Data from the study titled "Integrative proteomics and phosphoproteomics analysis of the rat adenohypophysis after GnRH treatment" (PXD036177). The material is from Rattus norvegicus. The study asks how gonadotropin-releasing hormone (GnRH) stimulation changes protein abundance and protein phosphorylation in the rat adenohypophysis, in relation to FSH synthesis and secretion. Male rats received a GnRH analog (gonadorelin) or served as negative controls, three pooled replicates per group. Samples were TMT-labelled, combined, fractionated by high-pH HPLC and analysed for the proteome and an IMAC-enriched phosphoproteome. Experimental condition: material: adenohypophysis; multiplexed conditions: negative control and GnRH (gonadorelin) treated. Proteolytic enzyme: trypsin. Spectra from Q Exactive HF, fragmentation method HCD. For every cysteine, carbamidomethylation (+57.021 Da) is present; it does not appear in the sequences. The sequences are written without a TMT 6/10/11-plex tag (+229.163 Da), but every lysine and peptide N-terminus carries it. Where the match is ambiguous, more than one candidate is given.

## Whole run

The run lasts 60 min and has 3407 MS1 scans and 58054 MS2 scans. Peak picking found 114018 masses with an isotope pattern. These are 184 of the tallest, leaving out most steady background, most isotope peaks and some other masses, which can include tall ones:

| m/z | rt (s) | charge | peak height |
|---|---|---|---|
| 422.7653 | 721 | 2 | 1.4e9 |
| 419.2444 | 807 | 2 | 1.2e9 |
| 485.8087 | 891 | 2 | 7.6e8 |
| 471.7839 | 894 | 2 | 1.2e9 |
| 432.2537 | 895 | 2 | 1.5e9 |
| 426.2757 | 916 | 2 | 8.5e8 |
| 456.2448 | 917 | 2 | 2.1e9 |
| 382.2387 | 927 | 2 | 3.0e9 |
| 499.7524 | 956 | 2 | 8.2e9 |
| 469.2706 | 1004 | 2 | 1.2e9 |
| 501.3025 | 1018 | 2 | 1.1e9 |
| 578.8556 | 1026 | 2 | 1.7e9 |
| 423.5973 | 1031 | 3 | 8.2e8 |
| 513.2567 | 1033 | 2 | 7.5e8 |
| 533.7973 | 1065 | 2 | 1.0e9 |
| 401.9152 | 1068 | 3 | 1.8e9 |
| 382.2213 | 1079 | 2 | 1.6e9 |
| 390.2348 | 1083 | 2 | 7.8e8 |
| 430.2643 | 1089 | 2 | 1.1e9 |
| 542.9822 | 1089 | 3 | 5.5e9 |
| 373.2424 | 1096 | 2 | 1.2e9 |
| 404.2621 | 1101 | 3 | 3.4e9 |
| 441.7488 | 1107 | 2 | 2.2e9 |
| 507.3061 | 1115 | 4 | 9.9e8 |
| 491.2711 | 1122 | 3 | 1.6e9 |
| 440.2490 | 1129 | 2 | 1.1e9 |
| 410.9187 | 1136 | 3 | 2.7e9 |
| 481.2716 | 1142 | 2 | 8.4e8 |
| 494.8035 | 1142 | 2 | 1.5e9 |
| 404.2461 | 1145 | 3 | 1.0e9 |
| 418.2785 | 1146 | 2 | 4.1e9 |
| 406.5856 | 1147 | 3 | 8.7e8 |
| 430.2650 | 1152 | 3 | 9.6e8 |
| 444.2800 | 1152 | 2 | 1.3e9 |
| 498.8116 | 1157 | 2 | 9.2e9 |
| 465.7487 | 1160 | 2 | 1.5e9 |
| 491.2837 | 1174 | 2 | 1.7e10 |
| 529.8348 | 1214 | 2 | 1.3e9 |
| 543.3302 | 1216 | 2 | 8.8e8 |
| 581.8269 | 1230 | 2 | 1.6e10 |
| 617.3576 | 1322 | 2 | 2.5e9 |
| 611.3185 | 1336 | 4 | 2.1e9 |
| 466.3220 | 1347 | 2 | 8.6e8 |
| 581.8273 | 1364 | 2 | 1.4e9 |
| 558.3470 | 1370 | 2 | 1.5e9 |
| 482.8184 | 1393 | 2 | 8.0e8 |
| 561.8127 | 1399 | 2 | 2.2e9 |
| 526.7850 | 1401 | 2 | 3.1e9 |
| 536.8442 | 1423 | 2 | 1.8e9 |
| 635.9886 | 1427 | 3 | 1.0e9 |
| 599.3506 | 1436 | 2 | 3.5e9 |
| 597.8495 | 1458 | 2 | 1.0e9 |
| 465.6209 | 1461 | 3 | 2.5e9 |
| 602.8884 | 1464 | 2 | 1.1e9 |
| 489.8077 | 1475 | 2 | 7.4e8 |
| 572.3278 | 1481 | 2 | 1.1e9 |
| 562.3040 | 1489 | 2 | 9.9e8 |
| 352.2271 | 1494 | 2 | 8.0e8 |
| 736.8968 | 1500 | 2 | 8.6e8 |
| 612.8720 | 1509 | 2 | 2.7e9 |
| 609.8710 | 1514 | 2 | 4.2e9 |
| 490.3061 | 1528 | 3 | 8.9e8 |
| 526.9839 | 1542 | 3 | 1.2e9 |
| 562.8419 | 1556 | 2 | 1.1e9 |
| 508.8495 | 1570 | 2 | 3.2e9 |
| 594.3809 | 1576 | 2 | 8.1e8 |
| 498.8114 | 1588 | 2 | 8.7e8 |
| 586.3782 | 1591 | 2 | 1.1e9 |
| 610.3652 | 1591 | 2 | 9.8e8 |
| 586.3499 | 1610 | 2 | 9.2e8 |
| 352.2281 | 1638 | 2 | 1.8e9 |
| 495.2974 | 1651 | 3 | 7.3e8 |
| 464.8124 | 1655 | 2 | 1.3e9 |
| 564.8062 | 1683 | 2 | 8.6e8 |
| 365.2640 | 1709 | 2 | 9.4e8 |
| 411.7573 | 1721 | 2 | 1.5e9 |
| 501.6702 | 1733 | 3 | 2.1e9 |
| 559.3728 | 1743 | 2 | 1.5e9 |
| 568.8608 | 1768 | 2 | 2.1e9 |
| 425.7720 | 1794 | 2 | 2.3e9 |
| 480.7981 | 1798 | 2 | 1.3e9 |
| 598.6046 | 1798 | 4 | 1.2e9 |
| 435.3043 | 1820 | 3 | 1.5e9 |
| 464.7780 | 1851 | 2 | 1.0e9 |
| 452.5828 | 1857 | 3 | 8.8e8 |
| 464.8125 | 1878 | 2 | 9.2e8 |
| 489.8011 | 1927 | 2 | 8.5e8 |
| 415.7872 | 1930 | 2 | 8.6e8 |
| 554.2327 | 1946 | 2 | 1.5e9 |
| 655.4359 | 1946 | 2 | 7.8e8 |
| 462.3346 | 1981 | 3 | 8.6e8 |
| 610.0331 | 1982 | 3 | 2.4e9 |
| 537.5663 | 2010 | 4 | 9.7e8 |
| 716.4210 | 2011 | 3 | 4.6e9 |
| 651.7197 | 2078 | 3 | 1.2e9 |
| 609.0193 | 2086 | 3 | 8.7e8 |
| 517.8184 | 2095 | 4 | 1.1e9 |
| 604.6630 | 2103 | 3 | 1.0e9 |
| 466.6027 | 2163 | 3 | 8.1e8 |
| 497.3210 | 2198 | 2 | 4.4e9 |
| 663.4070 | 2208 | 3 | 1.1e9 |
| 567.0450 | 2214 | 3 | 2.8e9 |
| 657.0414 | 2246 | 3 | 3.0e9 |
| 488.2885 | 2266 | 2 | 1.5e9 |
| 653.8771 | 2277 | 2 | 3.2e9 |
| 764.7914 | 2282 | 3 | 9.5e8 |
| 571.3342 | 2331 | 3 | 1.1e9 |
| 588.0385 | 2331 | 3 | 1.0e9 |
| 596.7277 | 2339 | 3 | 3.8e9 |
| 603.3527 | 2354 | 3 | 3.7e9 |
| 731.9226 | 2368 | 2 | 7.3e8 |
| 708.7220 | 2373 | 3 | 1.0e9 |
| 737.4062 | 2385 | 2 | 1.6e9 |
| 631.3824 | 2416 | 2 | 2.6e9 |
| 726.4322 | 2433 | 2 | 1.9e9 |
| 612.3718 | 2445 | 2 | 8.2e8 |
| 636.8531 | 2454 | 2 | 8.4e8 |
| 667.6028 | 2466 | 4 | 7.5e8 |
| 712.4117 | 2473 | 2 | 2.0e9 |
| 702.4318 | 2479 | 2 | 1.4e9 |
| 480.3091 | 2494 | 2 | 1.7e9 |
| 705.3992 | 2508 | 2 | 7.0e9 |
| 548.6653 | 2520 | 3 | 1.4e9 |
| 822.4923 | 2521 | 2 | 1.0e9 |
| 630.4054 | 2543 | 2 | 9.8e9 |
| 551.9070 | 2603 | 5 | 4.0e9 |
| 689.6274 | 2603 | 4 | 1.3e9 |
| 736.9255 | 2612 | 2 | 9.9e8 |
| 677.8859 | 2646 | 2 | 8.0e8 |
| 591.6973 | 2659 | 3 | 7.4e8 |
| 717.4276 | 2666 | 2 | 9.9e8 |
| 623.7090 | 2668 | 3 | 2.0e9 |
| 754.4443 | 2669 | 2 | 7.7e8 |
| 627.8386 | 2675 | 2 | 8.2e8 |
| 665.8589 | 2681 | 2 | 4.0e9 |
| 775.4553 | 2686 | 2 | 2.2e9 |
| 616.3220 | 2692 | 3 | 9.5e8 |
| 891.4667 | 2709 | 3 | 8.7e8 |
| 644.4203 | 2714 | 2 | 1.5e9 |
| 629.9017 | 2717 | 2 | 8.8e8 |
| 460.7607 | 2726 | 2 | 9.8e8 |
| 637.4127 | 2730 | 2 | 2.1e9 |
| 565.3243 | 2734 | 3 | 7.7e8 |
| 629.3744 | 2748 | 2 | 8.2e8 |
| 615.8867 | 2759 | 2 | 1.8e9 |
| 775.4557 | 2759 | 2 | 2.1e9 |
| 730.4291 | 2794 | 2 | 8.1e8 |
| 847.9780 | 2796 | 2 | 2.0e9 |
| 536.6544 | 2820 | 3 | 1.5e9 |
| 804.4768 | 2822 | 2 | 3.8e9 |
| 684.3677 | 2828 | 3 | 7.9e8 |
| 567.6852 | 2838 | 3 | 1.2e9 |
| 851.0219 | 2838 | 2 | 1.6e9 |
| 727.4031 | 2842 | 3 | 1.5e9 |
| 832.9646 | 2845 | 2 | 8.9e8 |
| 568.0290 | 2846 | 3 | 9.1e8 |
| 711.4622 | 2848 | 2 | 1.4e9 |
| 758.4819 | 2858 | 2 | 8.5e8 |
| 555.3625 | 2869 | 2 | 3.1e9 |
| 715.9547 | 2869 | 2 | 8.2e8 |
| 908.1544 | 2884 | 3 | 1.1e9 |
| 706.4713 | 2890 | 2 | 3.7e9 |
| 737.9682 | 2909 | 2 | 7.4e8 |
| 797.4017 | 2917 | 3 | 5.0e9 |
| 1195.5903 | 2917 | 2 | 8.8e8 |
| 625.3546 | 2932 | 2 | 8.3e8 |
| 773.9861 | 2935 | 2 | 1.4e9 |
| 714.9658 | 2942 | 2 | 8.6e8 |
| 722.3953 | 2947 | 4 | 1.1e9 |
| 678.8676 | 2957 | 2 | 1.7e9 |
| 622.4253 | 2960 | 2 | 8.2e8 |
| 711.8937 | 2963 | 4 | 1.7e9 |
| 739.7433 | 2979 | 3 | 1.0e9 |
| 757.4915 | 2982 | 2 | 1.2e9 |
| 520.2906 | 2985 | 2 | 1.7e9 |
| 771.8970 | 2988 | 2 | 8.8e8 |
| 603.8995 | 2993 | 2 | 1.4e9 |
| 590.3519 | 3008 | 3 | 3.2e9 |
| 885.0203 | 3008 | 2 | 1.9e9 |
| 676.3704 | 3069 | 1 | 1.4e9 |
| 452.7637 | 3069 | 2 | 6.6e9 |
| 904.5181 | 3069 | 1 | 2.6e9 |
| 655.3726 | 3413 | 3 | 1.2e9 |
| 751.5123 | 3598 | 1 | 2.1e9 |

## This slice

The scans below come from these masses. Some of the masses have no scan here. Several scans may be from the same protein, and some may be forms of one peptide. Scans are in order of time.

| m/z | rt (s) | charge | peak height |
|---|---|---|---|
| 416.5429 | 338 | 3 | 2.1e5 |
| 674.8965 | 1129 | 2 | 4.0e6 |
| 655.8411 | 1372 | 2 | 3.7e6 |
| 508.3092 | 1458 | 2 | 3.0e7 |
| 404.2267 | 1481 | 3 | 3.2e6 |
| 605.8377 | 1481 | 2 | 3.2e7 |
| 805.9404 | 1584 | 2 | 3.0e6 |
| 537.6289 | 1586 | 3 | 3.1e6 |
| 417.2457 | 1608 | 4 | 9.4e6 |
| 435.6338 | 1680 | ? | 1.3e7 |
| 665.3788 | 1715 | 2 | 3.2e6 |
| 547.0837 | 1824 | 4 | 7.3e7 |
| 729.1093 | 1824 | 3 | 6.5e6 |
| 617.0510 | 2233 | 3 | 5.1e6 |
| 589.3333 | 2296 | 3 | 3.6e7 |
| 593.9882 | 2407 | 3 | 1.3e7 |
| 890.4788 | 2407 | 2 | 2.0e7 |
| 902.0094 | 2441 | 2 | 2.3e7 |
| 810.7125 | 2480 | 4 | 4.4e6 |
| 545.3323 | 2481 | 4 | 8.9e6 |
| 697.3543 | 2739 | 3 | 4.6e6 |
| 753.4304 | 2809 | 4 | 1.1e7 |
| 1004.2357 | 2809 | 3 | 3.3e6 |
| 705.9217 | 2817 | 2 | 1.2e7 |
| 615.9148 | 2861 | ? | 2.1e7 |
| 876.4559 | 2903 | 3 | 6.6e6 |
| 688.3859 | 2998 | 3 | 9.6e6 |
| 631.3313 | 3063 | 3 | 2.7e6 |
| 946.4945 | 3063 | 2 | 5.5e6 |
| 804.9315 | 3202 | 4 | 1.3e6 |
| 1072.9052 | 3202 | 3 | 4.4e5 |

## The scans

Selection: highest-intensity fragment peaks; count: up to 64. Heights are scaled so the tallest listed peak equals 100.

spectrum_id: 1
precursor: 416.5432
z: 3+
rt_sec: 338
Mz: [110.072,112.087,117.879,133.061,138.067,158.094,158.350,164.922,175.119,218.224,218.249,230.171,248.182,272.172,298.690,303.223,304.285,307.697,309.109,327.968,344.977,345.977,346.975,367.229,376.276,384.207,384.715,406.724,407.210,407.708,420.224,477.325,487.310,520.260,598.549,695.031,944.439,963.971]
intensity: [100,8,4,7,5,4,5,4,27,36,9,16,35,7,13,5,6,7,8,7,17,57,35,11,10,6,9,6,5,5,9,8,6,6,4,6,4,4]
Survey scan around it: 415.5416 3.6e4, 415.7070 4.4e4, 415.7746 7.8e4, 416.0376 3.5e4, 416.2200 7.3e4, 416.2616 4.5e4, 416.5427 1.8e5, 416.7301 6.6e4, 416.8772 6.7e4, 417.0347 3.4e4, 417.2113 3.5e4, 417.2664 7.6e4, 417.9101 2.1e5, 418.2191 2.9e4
Peptide candidates: unknown

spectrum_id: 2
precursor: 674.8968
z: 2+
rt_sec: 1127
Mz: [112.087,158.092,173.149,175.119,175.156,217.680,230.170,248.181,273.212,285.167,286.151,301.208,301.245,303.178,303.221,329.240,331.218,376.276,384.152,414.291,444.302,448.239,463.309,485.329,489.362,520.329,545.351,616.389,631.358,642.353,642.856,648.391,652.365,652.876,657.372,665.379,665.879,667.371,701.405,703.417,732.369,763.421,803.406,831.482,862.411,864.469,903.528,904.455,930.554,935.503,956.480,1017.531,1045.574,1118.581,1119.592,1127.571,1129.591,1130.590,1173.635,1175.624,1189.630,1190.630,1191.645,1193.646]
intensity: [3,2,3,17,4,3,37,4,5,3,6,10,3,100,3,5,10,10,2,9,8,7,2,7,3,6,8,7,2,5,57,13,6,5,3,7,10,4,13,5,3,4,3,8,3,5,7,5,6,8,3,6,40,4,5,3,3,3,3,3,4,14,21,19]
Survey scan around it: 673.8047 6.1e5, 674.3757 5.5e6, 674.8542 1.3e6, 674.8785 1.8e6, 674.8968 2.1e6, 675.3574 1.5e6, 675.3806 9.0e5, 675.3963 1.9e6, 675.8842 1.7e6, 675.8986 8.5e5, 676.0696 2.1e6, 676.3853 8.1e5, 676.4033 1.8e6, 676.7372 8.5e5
Peptide candidates: {"ALATDQGSK": "99%"}
Protein: Ragulator complex protein LAMTOR3 (Lamtor3, Q5U204)
Peak assignments:
230.170  tag ion
273.212  a(1)
301.208  b(1)
376.276  y(1)
414.291  b(2)
463.309  y(2)
485.329  b(3)
520.329  y(3)
631.358  y(4)-NH3
648.391  y(4)
701.405  b(5)
763.421  y(5)
864.469  y(6)
935.503  y(7)

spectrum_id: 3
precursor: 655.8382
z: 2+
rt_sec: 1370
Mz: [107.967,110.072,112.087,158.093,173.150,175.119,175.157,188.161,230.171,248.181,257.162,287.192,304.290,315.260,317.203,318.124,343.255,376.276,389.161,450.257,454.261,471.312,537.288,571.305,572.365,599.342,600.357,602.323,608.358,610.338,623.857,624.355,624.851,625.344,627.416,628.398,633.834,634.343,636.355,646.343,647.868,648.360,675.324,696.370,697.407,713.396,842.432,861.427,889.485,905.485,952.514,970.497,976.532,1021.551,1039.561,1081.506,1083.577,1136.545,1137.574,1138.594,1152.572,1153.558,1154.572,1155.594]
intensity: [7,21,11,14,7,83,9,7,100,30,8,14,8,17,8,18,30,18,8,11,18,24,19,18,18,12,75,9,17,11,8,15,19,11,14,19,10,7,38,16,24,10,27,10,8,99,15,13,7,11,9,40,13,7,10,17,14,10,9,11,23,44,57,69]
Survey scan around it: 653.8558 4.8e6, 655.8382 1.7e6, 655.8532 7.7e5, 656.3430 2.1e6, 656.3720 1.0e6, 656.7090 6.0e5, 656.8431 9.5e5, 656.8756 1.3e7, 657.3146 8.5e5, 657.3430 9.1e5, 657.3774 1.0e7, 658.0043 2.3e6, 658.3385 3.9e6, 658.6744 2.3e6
Peptide candidates: {"GYSVPTAACR": "90%"}
Protein: Secreted phosphoprotein 24 (Spp2, Q62740)
Peak assignments:
112.087  immonium R-NH3
158.093  y(1)-NH3
175.119  y(1)
230.171  tag ion
287.192  b(1)
318.124  y(2)-NH3
389.161  y(3)-NH3
450.257  b(2)
537.288  b(3)
608.358  a(4)
636.355  b(4)
675.324  y(6)
861.427  y(8)
976.532  b(8)

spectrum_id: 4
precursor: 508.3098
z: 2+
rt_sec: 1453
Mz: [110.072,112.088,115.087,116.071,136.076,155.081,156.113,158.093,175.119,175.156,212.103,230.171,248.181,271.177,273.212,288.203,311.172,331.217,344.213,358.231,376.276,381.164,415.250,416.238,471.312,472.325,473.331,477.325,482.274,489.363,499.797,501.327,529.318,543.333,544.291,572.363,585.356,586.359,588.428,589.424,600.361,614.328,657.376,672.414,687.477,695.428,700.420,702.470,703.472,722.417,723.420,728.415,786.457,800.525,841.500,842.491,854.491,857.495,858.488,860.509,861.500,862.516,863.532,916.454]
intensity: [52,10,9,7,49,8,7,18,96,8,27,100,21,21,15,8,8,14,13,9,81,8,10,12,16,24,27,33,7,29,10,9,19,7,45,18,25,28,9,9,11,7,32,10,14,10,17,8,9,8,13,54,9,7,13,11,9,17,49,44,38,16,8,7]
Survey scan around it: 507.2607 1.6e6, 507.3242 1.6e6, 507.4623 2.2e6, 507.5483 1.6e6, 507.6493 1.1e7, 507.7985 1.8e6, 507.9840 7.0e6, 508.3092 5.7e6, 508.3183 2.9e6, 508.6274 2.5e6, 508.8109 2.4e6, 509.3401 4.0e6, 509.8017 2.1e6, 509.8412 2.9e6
Peptide candidates: {"NAEIALR": "99%"}
Protein: Nucleoporin p58/p45 (Nup58, P70581)
Peak assignments:
112.088  immonium R-NH3
158.093  y(1)-NH3
175.119  y(1)
230.171  tag ion
271.177  y(2)-NH3
288.203  y(2)
344.213  b(1)
415.250  b(2)
472.325  y(4)
499.797  precursor-NH3(2+)
544.291  b(3)
657.376  b(4)
700.420  a(5)
728.415  b(5)
841.500  b(6)
Likely co-fragmented peptide: QLNHPNVIK [z=3] - y(1) 376.276, b(2) 471.312, y(2) 489.363, b(3) 585.356, y(3) 588.428, y(4) 702.470, b(4) 722.417

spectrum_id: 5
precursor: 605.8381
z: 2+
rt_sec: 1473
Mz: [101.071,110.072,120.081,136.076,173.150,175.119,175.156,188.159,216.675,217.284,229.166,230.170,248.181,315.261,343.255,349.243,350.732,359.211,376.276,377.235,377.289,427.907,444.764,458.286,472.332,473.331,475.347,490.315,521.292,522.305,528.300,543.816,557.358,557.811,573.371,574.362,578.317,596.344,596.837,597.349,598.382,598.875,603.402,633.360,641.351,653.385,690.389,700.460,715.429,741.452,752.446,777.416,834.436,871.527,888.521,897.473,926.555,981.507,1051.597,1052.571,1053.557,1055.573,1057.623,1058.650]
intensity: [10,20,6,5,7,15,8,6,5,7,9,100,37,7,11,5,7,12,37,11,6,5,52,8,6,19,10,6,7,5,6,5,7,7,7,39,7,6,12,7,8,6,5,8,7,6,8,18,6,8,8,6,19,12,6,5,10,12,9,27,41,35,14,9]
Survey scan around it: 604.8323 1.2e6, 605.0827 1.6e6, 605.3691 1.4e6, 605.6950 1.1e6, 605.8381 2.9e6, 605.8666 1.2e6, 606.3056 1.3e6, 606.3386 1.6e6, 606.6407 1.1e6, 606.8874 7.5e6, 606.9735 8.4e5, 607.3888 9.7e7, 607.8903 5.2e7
Peptide candidates: {"FGSGPCK": "90%"}
Protein: Adipocyte plasma membrane-associated protein (Apmap, Q7TP48)
Peak assignments:
120.081  immonium F
230.170  tag ion
349.243  a(1)
376.276  y(1)
377.235  b(1)
521.292  b(3)
578.317  b(4)
596.837  precursor-H2O(2+)
633.360  y(3)
690.389  y(4)
777.416  y(5)
834.436  y(6)

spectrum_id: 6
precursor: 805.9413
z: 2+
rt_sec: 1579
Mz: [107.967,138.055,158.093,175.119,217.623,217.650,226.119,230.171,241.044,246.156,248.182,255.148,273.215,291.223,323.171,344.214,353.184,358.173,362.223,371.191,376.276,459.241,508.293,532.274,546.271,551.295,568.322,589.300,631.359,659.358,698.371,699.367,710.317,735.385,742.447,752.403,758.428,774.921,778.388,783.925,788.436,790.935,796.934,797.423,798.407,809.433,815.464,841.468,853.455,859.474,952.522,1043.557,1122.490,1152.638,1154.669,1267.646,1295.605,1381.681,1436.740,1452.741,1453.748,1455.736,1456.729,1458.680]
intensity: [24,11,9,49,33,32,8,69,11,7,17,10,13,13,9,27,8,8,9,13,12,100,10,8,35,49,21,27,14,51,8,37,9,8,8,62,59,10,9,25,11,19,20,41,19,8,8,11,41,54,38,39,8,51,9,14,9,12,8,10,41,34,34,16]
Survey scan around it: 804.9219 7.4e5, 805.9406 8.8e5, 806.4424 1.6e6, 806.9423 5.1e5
Peptide candidates: {"NDSIVTPSPPQAR": "99%"}
Protein: Mitochondrial fission factor (Mff, A0A0G2K8F3)
Peak assignments:
158.093  y(1)-NH3
175.119  y(1)
226.119  internal PQ
230.171  tag ion
246.156  y(2)
323.171  internal PPQ
344.214  b(1)
459.241  b(2)
546.271  b(3)
551.295  y(5)-NH3
568.322  y(5)
631.359  a(4)
659.358  b(4)
735.385  y(7)-NH3
752.403  y(7)
758.428  b(5)
796.934  precursor-H2O(2+)
797.423  precursor-NH3(2+)
841.468  b(6)-H2O
853.455  y(8)
859.474  b(6)
952.522  y(9)
1043.557  b(8)
1152.638  y(11)

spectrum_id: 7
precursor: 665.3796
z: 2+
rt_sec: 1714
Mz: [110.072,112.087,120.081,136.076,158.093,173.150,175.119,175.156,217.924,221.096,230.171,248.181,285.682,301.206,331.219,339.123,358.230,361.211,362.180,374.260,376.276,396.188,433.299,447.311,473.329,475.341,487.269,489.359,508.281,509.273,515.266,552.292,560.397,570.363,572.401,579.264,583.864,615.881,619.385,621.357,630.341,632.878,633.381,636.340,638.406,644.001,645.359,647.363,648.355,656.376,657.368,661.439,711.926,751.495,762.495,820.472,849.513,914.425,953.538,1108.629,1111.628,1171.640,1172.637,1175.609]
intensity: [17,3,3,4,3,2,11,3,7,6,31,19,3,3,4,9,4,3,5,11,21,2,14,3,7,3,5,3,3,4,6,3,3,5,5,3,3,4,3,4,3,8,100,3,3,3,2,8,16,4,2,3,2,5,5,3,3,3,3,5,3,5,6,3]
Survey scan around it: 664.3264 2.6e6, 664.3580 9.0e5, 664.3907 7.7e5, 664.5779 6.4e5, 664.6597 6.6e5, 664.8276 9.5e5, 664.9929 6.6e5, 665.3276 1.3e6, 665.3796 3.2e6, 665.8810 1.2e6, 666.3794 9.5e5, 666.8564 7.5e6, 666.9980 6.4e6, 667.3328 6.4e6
Peptide candidates: {"M(+15.99)SDIYVK": "90%"}
Protein: Dysferlin (Dysf, A0A0G2K7B6)
Peak assignments:
136.076  immonium Y
230.171  tag ion
376.276  y(1)
475.341  y(2)
515.266  b(3)-CH4SO
579.264  b(3)
633.381  precursor-CH4SO(2+)
638.406  y(3)
656.376  precursor-H2O(2+)
751.495  y(4)
953.538  y(6)

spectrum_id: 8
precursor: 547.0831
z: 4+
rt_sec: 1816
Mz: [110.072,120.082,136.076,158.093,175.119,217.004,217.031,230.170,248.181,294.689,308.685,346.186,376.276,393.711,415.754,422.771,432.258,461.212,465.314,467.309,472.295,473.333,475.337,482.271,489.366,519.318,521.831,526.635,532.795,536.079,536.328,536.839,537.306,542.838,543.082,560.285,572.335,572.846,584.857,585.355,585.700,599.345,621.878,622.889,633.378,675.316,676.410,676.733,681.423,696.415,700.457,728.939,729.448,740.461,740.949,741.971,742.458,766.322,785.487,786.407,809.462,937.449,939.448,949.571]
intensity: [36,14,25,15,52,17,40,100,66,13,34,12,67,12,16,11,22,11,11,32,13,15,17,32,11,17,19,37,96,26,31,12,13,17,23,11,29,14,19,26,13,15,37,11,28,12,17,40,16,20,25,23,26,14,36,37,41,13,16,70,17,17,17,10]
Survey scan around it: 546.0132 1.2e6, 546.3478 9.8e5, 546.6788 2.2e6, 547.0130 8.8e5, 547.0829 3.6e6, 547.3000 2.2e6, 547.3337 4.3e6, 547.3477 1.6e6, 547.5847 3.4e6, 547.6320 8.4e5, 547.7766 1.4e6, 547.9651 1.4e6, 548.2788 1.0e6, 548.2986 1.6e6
Peptide candidates: {"RTEITIVKPQESGLR": "99%"}
Protein: Septin-9 (Septin9, Q9QZR6)
Peak assignments:
158.093  y(1)-NH3
175.119  y(1)
230.170  tag ion
308.685  b(3)(2+)
393.711  y(7)(2+)
415.754  b(5)(2+)
432.258  y(4)
467.309  b(8)(3+)
472.295  b(6)(2+)
521.831  b(7)(2+)
572.335  y(8)(2+)
585.355  b(11)(3+)
599.345  b(3)-NH3
621.878  y(9)(2+)
633.378  b(13)(3+)
700.457  b(8)(2+)
728.939  y(11)(2+)
729.448  b(4)
740.461  b(9)-NH3(2+)
785.487  y(12)(2+)
786.407  y(7)
949.571  b(13)(2+)

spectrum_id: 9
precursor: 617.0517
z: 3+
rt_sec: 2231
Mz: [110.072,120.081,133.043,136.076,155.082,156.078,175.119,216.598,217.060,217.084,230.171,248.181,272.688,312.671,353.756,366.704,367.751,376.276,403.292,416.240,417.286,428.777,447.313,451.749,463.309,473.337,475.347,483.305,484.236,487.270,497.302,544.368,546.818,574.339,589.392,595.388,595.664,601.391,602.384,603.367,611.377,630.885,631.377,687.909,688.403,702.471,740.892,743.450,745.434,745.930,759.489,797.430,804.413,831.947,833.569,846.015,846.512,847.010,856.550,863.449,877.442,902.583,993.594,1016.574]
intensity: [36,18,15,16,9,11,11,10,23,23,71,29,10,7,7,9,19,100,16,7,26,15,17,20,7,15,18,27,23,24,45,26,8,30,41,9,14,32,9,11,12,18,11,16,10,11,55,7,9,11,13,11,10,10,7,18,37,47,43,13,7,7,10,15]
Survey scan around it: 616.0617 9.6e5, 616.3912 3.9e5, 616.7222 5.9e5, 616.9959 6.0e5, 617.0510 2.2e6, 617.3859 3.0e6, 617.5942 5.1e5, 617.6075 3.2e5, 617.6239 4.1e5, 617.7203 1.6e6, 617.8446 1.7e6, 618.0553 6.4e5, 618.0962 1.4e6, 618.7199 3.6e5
Peptide candidates: {"KFVCPGINVK": "99%"}
Protein: Glucocorticoid modulatory element-binding protein 1 (Gmeb1, Q9QUZ8) (or a close relative)
Peak assignments:
120.081  immonium F
133.043  immonium C(cam)
230.171  tag ion
367.751  b(2)(2+)
376.276  y(1)
417.286  b(3)(2+)
428.777  y(6)(2+)
475.347  y(2)
497.302  b(4)(2+)
574.339  b(6)(2+)
589.392  y(3)
611.377  precursor-NH3(3+)
630.885  b(7)(2+)
687.909  b(8)(2+)
702.471  y(4)
759.489  y(5)
833.569  b(3)
856.550  y(6)
993.594  b(4)
1016.574  y(7)

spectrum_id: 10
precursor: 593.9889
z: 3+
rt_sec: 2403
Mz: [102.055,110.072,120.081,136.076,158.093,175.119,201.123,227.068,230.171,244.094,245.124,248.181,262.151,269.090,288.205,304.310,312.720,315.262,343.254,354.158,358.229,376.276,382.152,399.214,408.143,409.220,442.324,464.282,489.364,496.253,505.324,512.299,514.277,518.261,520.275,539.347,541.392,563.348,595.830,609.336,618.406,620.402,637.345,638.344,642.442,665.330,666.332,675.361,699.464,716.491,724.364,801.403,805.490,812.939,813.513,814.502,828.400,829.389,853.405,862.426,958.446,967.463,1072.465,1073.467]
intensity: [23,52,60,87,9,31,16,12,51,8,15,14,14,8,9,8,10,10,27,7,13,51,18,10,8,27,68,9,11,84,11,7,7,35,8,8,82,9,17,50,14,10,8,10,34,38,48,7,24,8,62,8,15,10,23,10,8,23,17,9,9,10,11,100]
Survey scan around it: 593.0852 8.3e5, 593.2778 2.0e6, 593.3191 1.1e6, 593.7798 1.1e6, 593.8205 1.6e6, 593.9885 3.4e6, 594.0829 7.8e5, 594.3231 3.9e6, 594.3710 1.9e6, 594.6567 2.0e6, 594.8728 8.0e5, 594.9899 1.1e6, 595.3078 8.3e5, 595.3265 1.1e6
Peptide candidates: {"IVVTGNNEDISFSR": "99%"}
Protein: Mitochondrial fission factor (Mff, A0A0G2K8F3)
Peak assignments:
102.055  immonium E
120.081  immonium F
158.093  y(1)-NH3
175.119  y(1)
201.123  internal VT
230.171  tag ion
244.094  internal NE
245.124  y(2)-NH3
262.151  y(2)
315.262  a(1)
343.254  b(1)
409.220  y(3)
442.324  b(2)
496.253  y(4)
541.392  b(3)
609.336  y(5)
642.442  b(4)
699.464  b(5)
724.364  y(6)
813.513  b(6)
853.405  y(7)

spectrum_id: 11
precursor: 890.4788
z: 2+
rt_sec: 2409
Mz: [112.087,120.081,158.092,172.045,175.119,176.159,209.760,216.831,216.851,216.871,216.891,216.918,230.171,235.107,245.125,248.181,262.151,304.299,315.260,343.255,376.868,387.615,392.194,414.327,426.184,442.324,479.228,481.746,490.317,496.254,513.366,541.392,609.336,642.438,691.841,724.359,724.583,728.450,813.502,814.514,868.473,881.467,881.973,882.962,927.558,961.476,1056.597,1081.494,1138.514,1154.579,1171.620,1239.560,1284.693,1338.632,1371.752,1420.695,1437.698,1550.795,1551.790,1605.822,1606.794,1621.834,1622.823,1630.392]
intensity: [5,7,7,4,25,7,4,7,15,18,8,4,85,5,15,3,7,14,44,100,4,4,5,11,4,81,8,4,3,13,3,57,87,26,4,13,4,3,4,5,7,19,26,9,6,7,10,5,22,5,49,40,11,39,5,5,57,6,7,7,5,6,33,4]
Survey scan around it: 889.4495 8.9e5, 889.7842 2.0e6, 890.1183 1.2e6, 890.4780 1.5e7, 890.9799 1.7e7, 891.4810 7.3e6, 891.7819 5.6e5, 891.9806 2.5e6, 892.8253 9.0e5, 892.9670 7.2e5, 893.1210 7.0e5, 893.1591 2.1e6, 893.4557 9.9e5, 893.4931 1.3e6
The same neutral mass as scan 10, at another charge and at about the same time. The peaks in common include that scan's b(3), b(4), b(6), y(1), y(2), y(4), y(5) and y(6).
Peptide candidates: {"IVVTGNNEDISFSR": "99%"}
Protein: Mitochondrial fission factor (Mff, A0A0G2K8F3)
Peak assignments:
112.087  immonium R-NH3
120.081  immonium F
158.092  y(1)-NH3
175.119  y(1)
230.171  tag ion
235.107  internal SF
245.125  y(2)-NH3
262.151  y(2)
315.260  a(1)
343.255  b(1)
392.194  y(3)-NH3
414.327  a(2)
442.324  b(2)
479.228  y(4)-NH3
496.254  y(4)
541.392  b(3)
609.336  y(5)
642.438  b(4)
724.359  y(6)
813.502  b(6)
881.467  precursor-H2O(2+)
881.973  precursor-NH3(2+)
927.558  b(7)
1056.597  b(8)
1081.494  y(9)
1138.514  y(10)
1154.579  b(9)-NH3
1171.620  b(9)
1239.560  y(11)
1284.693  b(10)
1338.632  y(12)
1437.698  y(13)
1605.822  b(13)

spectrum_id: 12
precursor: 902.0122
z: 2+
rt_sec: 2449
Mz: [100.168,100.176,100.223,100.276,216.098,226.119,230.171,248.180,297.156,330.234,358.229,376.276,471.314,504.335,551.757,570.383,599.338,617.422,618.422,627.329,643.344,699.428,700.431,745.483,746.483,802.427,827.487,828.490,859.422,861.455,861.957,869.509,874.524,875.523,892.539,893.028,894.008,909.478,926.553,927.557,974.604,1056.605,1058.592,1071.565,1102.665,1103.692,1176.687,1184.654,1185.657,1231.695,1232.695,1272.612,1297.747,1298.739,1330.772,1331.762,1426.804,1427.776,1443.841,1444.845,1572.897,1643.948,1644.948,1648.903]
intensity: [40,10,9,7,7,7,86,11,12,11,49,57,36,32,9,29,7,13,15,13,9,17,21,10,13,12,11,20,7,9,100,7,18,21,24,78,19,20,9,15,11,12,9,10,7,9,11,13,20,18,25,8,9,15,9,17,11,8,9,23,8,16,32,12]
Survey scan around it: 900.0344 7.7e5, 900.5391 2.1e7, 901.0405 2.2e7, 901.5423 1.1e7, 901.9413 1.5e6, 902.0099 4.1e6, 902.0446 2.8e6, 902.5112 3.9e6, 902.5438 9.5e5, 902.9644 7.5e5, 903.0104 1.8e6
Peptide candidates: not identified

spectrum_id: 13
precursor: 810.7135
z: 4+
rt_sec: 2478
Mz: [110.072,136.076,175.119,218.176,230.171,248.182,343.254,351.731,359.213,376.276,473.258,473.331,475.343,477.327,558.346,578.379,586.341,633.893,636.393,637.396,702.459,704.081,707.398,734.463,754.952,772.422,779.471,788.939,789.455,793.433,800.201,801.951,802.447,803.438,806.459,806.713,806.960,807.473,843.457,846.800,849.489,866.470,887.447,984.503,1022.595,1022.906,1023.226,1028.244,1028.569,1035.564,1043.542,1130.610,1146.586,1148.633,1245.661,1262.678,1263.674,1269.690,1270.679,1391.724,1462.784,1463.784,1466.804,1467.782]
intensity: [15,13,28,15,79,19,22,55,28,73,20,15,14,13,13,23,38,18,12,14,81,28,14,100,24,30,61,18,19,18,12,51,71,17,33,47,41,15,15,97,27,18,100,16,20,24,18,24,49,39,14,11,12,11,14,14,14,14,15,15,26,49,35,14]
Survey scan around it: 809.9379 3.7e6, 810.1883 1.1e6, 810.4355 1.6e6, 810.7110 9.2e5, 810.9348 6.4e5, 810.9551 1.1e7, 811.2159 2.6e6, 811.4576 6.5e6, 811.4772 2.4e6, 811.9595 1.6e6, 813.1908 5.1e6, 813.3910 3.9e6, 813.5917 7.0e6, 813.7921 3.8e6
Peptide candidates: {"KDPSEDKEDIEGNLLRPTGVALR": "60%"}
Protein: Dysferlin (Dysf, A0A0G2K7B6), if the peptide is right
Peak assignments:
175.119  y(1)
230.171  tag ion
351.731  b(2)(2+)
633.893  y(12)(2+)
702.459  b(2)
704.081  y(17)(3+)
754.952  y(14)(2+)
806.459  precursor-NH3(4+)
806.713  precursor-NH3(4+) M+1
806.960  precursor-NH3(4+) M+2
846.800  y(21)(3+)
866.470  b(9)(2+)
1022.595  b(22)(3+)
1130.610  b(6)
1269.690  y(21)(2+)
1467.782  b(21)-H2O(2+)

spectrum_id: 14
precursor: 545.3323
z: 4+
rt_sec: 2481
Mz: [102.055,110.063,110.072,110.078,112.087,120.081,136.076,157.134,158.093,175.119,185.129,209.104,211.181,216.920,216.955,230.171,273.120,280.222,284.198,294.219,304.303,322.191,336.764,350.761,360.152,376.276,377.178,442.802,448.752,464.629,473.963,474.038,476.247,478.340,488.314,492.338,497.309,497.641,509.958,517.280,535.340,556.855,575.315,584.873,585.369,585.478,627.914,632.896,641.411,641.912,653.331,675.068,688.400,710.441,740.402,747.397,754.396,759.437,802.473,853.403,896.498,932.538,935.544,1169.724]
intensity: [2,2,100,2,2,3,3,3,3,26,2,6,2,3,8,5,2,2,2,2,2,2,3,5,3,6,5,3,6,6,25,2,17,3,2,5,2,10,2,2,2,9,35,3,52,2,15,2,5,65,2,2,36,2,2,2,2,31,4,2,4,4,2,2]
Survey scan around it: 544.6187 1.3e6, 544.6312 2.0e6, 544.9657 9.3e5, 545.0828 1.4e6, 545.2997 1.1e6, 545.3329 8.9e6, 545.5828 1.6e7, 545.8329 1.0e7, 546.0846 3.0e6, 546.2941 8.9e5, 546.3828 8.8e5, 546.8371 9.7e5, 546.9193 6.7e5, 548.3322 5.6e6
Peptide candidates: {"KLPSVEGLHAIVVSDR": "99%"}
Protein: Ragulator complex protein LAMTOR3 (Lamtor3, Q5U204)
Peak assignments:
102.055  immonium E
110.072  immonium H
112.087  immonium R-NH3
157.134  internal AI-CO
158.093  y(1)-NH3
175.119  y(1)
185.129  internal AI
209.104  internal HA
230.171  tag ion
273.120  y(2)-NH3
284.198  internal AIV
294.219  b(1)(2+)
350.761  b(2)(2+)
360.152  y(3)-NH3
377.178  y(3)
442.802  b(4)(2+)
448.752  y(8)(2+)
473.963  b(9)(3+)
476.247  y(4)
492.338  b(5)(2+)
497.641  b(10)(3+)
535.340  b(11)(3+)
556.855  b(6)(2+)
575.315  y(5)
585.369  b(7)(2+)
641.912  b(8)(2+)
688.400  y(6)
710.441  b(9)(2+)
759.437  y(7)
896.498  y(8)
1169.724  b(7)

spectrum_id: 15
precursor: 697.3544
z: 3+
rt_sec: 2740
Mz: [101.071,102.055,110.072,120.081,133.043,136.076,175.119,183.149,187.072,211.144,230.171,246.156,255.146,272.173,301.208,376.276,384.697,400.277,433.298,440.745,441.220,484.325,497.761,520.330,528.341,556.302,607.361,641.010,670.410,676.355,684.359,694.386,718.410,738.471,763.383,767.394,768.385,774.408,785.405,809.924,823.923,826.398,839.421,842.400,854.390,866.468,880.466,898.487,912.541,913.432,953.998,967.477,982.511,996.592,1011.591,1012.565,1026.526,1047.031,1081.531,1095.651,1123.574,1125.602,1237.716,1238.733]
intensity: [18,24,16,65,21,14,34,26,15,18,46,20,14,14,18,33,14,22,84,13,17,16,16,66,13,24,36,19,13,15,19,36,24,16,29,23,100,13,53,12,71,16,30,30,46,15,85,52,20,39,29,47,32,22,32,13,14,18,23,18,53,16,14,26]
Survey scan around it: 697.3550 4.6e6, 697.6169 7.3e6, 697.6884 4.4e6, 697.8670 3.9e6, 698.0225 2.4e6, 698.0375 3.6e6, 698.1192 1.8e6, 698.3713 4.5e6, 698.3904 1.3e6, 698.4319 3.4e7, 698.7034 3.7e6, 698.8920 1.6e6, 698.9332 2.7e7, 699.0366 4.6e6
Peptide candidates: {"FDTTCLPLASTTQYSR": "90%"}
Protein: Dysferlin (Dysf, A0A0G2K7B6)
Peak assignments:
101.071  immonium Q
120.081  immonium F
133.043  immonium C(cam)
136.076  immonium Y
175.119  y(1)
230.171  tag ion
676.355  b(4)-H2O
826.398  a(5)
842.400  y(7)
854.390  b(5)
913.432  y(8)
967.477  b(6)
1026.526  y(9)
1123.574  y(10)
Likely co-fragmented peptide: QYYTLLNQAPDMLHR [z=3] - y(4) 556.302, b(3) 684.359, y(6) 768.385, b(4) 785.405, y(7) 839.421, b(5) 898.487

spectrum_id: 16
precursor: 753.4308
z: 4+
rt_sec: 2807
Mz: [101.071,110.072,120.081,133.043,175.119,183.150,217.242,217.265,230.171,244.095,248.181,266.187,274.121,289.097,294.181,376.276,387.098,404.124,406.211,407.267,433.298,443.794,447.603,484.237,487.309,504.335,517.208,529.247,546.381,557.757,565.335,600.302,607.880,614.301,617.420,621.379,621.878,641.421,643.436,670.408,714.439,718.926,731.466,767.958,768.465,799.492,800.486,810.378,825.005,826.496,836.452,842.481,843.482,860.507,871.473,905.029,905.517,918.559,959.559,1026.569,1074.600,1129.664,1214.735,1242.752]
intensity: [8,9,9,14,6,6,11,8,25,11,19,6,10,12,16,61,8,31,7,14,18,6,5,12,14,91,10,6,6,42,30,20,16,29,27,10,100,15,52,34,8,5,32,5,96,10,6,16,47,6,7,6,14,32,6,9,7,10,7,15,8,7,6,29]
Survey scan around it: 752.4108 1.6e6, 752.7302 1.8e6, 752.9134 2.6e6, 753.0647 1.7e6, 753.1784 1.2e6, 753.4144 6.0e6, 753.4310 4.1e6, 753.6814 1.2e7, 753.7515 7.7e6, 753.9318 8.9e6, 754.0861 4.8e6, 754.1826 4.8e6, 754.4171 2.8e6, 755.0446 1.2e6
Peptide candidates: {"ALKDENLPPVICQDVENLQK": "99%"}
Protein: Nucleoporin p58/p45 (Nup58, P70581)
Peak assignments:
101.071  immonium Q
133.043  immonium C(cam)
230.171  tag ion
244.095  internal EN
274.121  internal IC
289.097  internal CQ
294.181  internal PPV
376.276  y(1)
404.124  internal CQD
407.267  internal LPPV
443.794  b(4)(2+)
487.309  y(2)-NH3
504.335  y(2)
517.208  internal ICQD
565.335  b(6)(2+)
617.420  y(3)
621.878  b(7)(2+)
670.408  b(8)(2+)
714.439  y(4)-NH3
718.926  b(9)(2+)
731.466  y(4)
768.465  b(10)(2+)
825.005  b(11)(2+)
836.452  y(12)(2+)
843.482  y(5)-NH3
860.507  y(5)
905.029  b(12)(2+)
1026.569  b(14)(2+)
1074.600  y(7)
1129.664  b(6)
1242.752  b(7)

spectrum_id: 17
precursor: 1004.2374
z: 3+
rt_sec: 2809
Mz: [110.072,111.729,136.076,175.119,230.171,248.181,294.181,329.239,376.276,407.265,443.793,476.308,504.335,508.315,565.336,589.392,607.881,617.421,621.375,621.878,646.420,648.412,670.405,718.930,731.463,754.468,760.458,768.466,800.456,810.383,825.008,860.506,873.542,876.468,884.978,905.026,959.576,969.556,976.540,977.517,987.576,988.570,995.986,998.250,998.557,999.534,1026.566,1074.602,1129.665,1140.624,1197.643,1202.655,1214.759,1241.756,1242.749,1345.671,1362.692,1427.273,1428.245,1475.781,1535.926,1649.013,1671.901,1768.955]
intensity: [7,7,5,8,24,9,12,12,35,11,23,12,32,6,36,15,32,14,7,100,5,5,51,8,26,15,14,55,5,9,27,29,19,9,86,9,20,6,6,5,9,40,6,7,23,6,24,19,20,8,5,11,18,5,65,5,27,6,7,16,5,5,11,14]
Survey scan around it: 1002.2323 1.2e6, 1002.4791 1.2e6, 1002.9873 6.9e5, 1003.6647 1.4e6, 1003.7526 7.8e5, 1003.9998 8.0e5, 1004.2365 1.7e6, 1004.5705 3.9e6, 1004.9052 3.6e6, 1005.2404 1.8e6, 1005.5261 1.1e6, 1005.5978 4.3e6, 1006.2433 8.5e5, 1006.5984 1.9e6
Same neutral mass as scan 16, at another charge and at about the same time. Shared peaks include scan 16's b(12)(2+), b(14)(2+), y(1), y(2), y(3), y(4), y(5) and y(7).
Peptide candidates: {"ALKDENLPPVICQDVENLQK": "99%"}
Protein: Nucleoporin p58/p45 (Nup58, P70581)
Peak assignments:
230.171  tag ion
294.181  internal PPV
376.276  y(1)
407.265  internal LPPV
443.793  b(4)(2+)
504.335  y(2)
508.315  b(5)(2+)
565.336  b(6)(2+)
617.421  y(3)
621.878  b(7)(2+)
670.405  b(8)(2+)
718.930  b(9)(2+)
731.463  y(4)
768.466  b(10)(2+)
825.008  b(11)(2+)
860.506  y(5)
876.468  y(13)-NH3(2+)
884.978  y(13)(2+)
905.026  b(12)(2+)
959.576  y(6)
1026.566  b(14)(2+)
1074.602  y(7)
1129.665  b(6)
1140.624  b(16)(2+)
1197.643  b(17)(2+)
1202.655  y(8)
1214.759  a(7)
1242.749  b(7)
1345.671  y(9)-NH3
1362.692  y(9)
1475.781  y(10)
1535.926  b(10)
1649.013  b(11)
1671.901  y(12)
1768.955  y(13)

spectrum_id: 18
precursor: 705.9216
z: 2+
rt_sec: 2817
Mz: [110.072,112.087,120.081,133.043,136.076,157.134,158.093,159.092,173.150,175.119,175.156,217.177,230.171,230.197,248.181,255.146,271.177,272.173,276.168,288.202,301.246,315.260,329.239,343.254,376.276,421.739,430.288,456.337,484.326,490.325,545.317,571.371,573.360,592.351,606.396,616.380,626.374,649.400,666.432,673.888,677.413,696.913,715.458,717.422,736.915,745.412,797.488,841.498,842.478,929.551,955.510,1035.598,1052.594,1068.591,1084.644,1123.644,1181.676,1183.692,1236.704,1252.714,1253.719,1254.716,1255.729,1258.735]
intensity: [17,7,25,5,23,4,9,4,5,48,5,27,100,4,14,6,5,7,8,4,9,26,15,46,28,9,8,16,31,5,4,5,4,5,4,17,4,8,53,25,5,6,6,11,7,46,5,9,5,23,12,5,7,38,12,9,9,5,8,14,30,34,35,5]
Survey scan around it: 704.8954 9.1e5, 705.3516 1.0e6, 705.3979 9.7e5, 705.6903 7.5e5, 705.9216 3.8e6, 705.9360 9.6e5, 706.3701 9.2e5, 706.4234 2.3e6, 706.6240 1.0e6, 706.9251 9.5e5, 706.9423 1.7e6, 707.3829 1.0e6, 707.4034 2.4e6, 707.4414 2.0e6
Peptide candidates: {"ILCEPPLALR": "99%"}
Protein: CST complex subunit CTC1 (Ctc1, A0A8I6AE77)
Peak assignments:
112.087  immonium R-NH3
133.043  immonium C(cam)
158.093  y(1)-NH3
175.119  y(1)
230.171  tag ion
271.177  y(2)-NH3
288.202  y(2)
315.260  a(1)
343.254  b(1)
456.337  b(2)
616.380  b(3)
649.400  y(6)-NH3
666.432  y(6)
696.913  precursor-H2O(2+)
717.422  a(4)
745.412  b(4)
842.478  b(5)
955.510  y(8)
1052.594  b(7)
1068.591  y(9)
1123.644  b(8)
1236.704  b(9)

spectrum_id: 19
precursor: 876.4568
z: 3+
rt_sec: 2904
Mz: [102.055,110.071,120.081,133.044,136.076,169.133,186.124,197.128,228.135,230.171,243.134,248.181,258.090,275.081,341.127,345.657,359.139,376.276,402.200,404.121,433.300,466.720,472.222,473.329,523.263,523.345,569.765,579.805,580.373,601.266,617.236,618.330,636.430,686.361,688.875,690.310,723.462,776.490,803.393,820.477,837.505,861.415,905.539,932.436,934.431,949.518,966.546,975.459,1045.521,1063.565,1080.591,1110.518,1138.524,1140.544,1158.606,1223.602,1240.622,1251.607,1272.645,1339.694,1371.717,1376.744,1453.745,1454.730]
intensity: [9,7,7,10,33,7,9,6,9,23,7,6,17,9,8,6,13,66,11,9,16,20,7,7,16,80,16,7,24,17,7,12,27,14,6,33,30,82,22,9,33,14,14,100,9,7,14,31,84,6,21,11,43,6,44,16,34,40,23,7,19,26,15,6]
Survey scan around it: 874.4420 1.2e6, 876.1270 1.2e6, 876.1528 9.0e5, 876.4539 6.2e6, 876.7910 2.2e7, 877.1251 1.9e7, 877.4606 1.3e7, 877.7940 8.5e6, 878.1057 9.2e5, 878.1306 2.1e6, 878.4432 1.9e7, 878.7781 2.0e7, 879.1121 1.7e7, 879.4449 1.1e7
Peptide candidates: {"SVSDQDNYIPCTLEPVFGK": "99%"}
Protein: Dysferlin (Dysf, A0A0G2K7B6)
Peak assignments:
102.055  immonium E
120.081  immonium F
133.044  immonium C(cam)
136.076  immonium Y
230.171  tag ion
341.127  internal PCT-H2O
359.139  internal PCT
376.276  y(1)
433.300  y(2)
472.222  internal IPCT
580.373  y(3)
601.266  internal PCTLE
618.330  b(4)
688.875  y(10)(2+)
776.490  y(5)
861.415  b(6)
905.539  y(6)
975.459  b(7)
1138.524  b(8)
1251.607  b(9)
1376.744  y(10)

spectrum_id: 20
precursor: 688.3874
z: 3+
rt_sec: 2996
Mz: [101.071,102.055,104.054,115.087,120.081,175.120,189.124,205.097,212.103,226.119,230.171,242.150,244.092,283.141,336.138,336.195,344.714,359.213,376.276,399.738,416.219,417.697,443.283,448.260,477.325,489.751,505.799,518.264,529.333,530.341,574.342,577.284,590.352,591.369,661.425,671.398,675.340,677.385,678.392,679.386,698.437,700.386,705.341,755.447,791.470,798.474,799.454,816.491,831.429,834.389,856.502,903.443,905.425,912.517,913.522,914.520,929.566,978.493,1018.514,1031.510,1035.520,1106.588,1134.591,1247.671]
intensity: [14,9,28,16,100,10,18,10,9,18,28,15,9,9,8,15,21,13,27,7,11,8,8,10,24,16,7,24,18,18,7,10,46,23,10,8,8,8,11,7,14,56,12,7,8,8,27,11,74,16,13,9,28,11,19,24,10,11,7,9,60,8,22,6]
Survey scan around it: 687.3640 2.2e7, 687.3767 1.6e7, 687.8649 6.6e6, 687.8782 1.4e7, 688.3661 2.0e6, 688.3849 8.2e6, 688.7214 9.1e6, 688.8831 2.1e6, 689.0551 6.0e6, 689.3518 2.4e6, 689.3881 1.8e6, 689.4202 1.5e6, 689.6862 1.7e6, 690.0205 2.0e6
Peptide candidates: {"EPPFMFGVLQPNTK": "99%"}
Protein: Adipocyte plasma membrane-associated protein (Apmap, Q7TP48)
Peak assignments:
101.071  immonium Q
102.055  immonium E
104.054  immonium M
120.081  immonium F
205.097  internal FG
212.103  internal PN
226.119  internal QP
230.171  tag ion
242.150  internal LQ
336.138  internal MFG
344.714  y(4)(2+)
359.213  b(1)
376.276  y(1)
399.738  y(5)-H2O(2+)
477.325  y(2)
574.342  y(3)-NH3
591.369  y(3)
671.398  y(4)-NH3
700.386  b(4)
798.474  y(5)-H2O
799.454  y(5)-NH3
831.429  b(5)
929.566  y(6)
978.493  b(6)
1035.520  b(7)
1106.588  a(8)
1134.591  b(8)
1247.671  b(9)

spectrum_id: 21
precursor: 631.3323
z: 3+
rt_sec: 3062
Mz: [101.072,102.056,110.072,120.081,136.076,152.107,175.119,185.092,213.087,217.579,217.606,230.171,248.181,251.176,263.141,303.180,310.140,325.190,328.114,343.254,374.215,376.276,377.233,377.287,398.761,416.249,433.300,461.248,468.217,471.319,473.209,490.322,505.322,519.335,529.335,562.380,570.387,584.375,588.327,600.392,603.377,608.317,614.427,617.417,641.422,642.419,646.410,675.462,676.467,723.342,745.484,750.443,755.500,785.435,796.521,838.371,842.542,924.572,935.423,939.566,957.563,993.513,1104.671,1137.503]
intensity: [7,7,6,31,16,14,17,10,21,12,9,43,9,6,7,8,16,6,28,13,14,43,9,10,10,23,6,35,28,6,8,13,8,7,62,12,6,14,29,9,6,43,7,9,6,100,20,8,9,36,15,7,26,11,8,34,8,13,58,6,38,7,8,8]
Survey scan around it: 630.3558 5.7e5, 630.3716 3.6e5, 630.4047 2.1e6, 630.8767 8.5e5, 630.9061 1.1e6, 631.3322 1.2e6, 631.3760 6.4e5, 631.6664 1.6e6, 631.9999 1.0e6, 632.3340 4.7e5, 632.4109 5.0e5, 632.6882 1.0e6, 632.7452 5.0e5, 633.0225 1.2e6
Peptide candidates: {"WLLLSDPDDFSAGAR": "99%"}
Protein: Dysferlin (Dysf, A0A0G2K7B6)
Peak assignments:
120.081  immonium F
175.119  y(1)
185.092  internal DP-CO
213.087  internal DP
230.171  tag ion
303.180  y(3)
328.114  internal DPD
374.215  y(4)
416.249  b(1)
461.248  y(5)
468.217  y(9)(2+)
529.335  b(2)
608.317  y(6)
614.427  a(3)
642.419  b(3)
723.342  y(7)
755.500  b(4)
838.371  y(8)
842.542  b(5)
935.423  y(9)
957.563  b(6)

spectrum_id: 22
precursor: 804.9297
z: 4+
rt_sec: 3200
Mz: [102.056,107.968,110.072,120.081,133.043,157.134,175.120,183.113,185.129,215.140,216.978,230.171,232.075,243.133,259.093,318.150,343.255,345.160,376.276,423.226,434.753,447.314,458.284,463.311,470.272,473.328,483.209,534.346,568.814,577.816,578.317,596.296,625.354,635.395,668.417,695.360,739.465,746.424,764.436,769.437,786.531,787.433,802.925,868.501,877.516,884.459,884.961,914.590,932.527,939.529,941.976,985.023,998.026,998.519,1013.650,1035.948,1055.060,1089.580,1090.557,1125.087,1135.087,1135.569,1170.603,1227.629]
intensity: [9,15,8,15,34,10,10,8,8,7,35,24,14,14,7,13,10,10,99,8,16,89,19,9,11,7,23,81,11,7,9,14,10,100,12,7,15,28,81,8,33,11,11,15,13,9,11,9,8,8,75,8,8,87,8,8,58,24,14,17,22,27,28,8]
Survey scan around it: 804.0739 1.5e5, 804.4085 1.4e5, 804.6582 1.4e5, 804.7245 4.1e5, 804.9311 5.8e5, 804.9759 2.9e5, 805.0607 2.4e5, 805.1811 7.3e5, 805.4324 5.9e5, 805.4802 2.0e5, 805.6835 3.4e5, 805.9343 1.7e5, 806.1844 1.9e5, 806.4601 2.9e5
Peptide candidates: {"EVPLAEAQSLAEHYDILCAIETSAK": "99%"}
Protein: Ras-related protein Rab-43 (Rab43, Q53B90)
Peak assignments:
102.056  immonium E
110.072  immonium H
133.043  immonium C(cam)
157.134  internal LA-CO
185.129  internal LA
215.140  internal IE-CO
230.171  tag ion
232.075  internal CA
243.133  internal IE
345.160  internal LCA
376.276  y(1)
447.314  y(2)
458.284  b(2)
534.346  y(3)
635.395  y(4)
668.417  b(4)
739.465  b(5)
746.424  y(5)-H2O
764.436  y(5)
802.925  b(13)(2+)
868.501  b(6)
877.516  y(6)
884.459  b(14)(2+)
884.961  b(14)(2+) M+1
939.529  b(7)
941.976  b(15)(2+)
998.519  b(16)(2+)
1055.060  b(17)(2+)
1135.087  b(18)(2+)
1170.603  b(19)(2+)

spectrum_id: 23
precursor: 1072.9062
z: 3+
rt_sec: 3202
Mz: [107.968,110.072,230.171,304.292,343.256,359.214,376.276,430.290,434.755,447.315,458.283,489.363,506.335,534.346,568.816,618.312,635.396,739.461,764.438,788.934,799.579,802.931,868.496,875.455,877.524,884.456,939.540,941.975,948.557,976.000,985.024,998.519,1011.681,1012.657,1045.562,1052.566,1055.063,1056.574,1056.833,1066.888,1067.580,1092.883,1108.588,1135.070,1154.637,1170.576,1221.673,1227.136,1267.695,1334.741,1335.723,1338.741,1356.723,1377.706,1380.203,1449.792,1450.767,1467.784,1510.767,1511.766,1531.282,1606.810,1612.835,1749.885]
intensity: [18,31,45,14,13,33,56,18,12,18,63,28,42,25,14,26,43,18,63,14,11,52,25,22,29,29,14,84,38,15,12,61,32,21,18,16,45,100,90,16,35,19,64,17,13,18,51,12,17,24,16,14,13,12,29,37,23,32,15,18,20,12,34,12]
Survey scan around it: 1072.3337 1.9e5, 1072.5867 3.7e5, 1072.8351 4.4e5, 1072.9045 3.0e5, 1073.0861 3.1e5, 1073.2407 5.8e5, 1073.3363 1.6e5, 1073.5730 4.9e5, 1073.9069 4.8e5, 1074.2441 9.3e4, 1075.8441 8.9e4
The same neutral mass as scan 22, at another charge and at about the same time. Shared peaks include scan 22's b(17)(2+), b(18)(2+), y(1), y(2), y(3), y(4), y(5) and y(6).
Peptide candidates: {"EVPLAEAQSLAEHYDILCAIETSAK": "99%"}
Protein: Ras-related protein Rab-43 (Rab43, Q53B90)
Peak assignments:
110.072  immonium H
230.171  tag ion
359.214  b(1)
376.276  y(1)
430.290  a(2)
447.315  y(2)
458.283  b(2)
534.346  y(3)
635.396  y(4)
739.461  b(5)
764.438  y(5)
802.931  b(13)(2+)
868.496  b(6)
875.455  y(13)(2+)
877.524  y(6)
884.456  b(14)(2+)
939.540  b(7)
941.975  b(15)(2+)
948.557  y(7)
998.519  b(16)(2+)
1055.063  b(17)(2+)
1066.888  precursor-H2O(3+)
1067.580  b(8)
1108.588  y(8)
1135.070  b(18)(2+)
1154.637  b(9)
1170.576  b(19)(2+)
1221.673  y(9)
1227.136  b(20)(2+)
1267.695  b(10)
1334.741  y(10)
1338.741  b(11)
1380.203  y(23)(2+)
1449.792  y(11)
1450.767  b(12)-NH3
1467.784  b(12)
1612.835  y(12)
1749.885  y(13)

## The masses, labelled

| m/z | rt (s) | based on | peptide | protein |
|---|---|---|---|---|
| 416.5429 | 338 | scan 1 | unassigned | - |
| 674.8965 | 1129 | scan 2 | ALATDQGSK | Lamtor3 |
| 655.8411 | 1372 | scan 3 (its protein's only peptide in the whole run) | GYSVPTAACR | Spp2 (rests on one peptide) |
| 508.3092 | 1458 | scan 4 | NAEIALR | Nup58 |
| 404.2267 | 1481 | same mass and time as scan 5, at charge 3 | FGSGPCK | Apmap |
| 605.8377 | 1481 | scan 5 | FGSGPCK | Apmap |
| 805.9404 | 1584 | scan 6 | NDSIVTPSPPQAR | Mff |
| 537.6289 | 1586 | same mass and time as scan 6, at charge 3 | NDSIVTPSPPQAR | Mff |
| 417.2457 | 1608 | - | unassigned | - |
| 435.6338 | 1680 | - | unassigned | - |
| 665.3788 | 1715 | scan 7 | M(+15.99)SDIYVK | Dysf |
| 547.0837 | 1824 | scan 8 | RTEITIVKPQESGLR | Septin9 |
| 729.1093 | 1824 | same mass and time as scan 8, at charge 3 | RTEITIVKPQESGLR | Septin9 |
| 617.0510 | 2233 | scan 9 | KFVCPGINVK | Gmeb1 (or a close relative) |
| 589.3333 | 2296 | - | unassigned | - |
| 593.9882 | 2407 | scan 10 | IVVTGNNEDISFSR | Mff |
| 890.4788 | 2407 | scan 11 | IVVTGNNEDISFSR | Mff |
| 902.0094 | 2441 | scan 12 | unassigned | - |
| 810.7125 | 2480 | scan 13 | KDPSEDKEDIEGNLLRPTGVALR (uncertain) | Dysf, if the peptide is right |
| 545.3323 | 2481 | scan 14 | KLPSVEGLHAIVVSDR | Lamtor3 |
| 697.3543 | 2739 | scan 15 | FDTTCLPLASTTQYSR | Dysf |
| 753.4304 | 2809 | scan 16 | ALKDENLPPVICQDVENLQK | Nup58 |
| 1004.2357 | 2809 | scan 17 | ALKDENLPPVICQDVENLQK | Nup58 |
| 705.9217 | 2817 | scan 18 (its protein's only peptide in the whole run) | ILCEPPLALR | Ctc1 (rests on one peptide) |
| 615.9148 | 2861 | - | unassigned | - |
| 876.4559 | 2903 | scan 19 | SVSDQDNYIPCTLEPVFGK | Dysf |
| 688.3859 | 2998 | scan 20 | EPPFMFGVLQPNTK | Apmap |
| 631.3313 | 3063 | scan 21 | WLLLSDPDDFSAGAR | Dysf |
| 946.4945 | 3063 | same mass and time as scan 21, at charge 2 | WLLLSDPDDFSAGAR | Dysf |
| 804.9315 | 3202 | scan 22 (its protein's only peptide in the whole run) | EVPLAEAQSLAEHYDILCAIETSAK | Rab43 (rests on one peptide) |
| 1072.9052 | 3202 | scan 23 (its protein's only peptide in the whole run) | EVPLAEAQSLAEHYDILCAIETSAK | Rab43 (rests on one peptide) |

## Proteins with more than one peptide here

- Scans 2 and 14: 2 peptides of Ragulator complex protein LAMTOR3 (Lamtor3, Q5U204). These scans cover residues 12-27 and 54-62 of its 124 residues.
- Scans 4, 16 and 17: 2 peptides of Nucleoporin p58/p45 (Nup58, P70581). These scans cover residues 227-246 and 307-313 of its 585 residues.
- Scans 5 and 20: 2 peptides of Adipocyte plasma membrane-associated protein (Apmap, Q7TP48). These scans cover residues 34-47 and 95-101 of its 376 residues.
- Scans 6, 10 and 11: 2 peptides of Mitochondrial fission factor (Mff, A0A0G2K8F3). These scans cover residues 83-96 and 170-182 of its 328 residues.
- Scans 7, 15, 19 and 21: 4 peptides of Dysferlin (Dysf, A0A0G2K7B6). These scans cover residues 354-368, 657-672, 1665-1683 and 1889-1895 of its 2134 residues. Scan 13 may belong here too.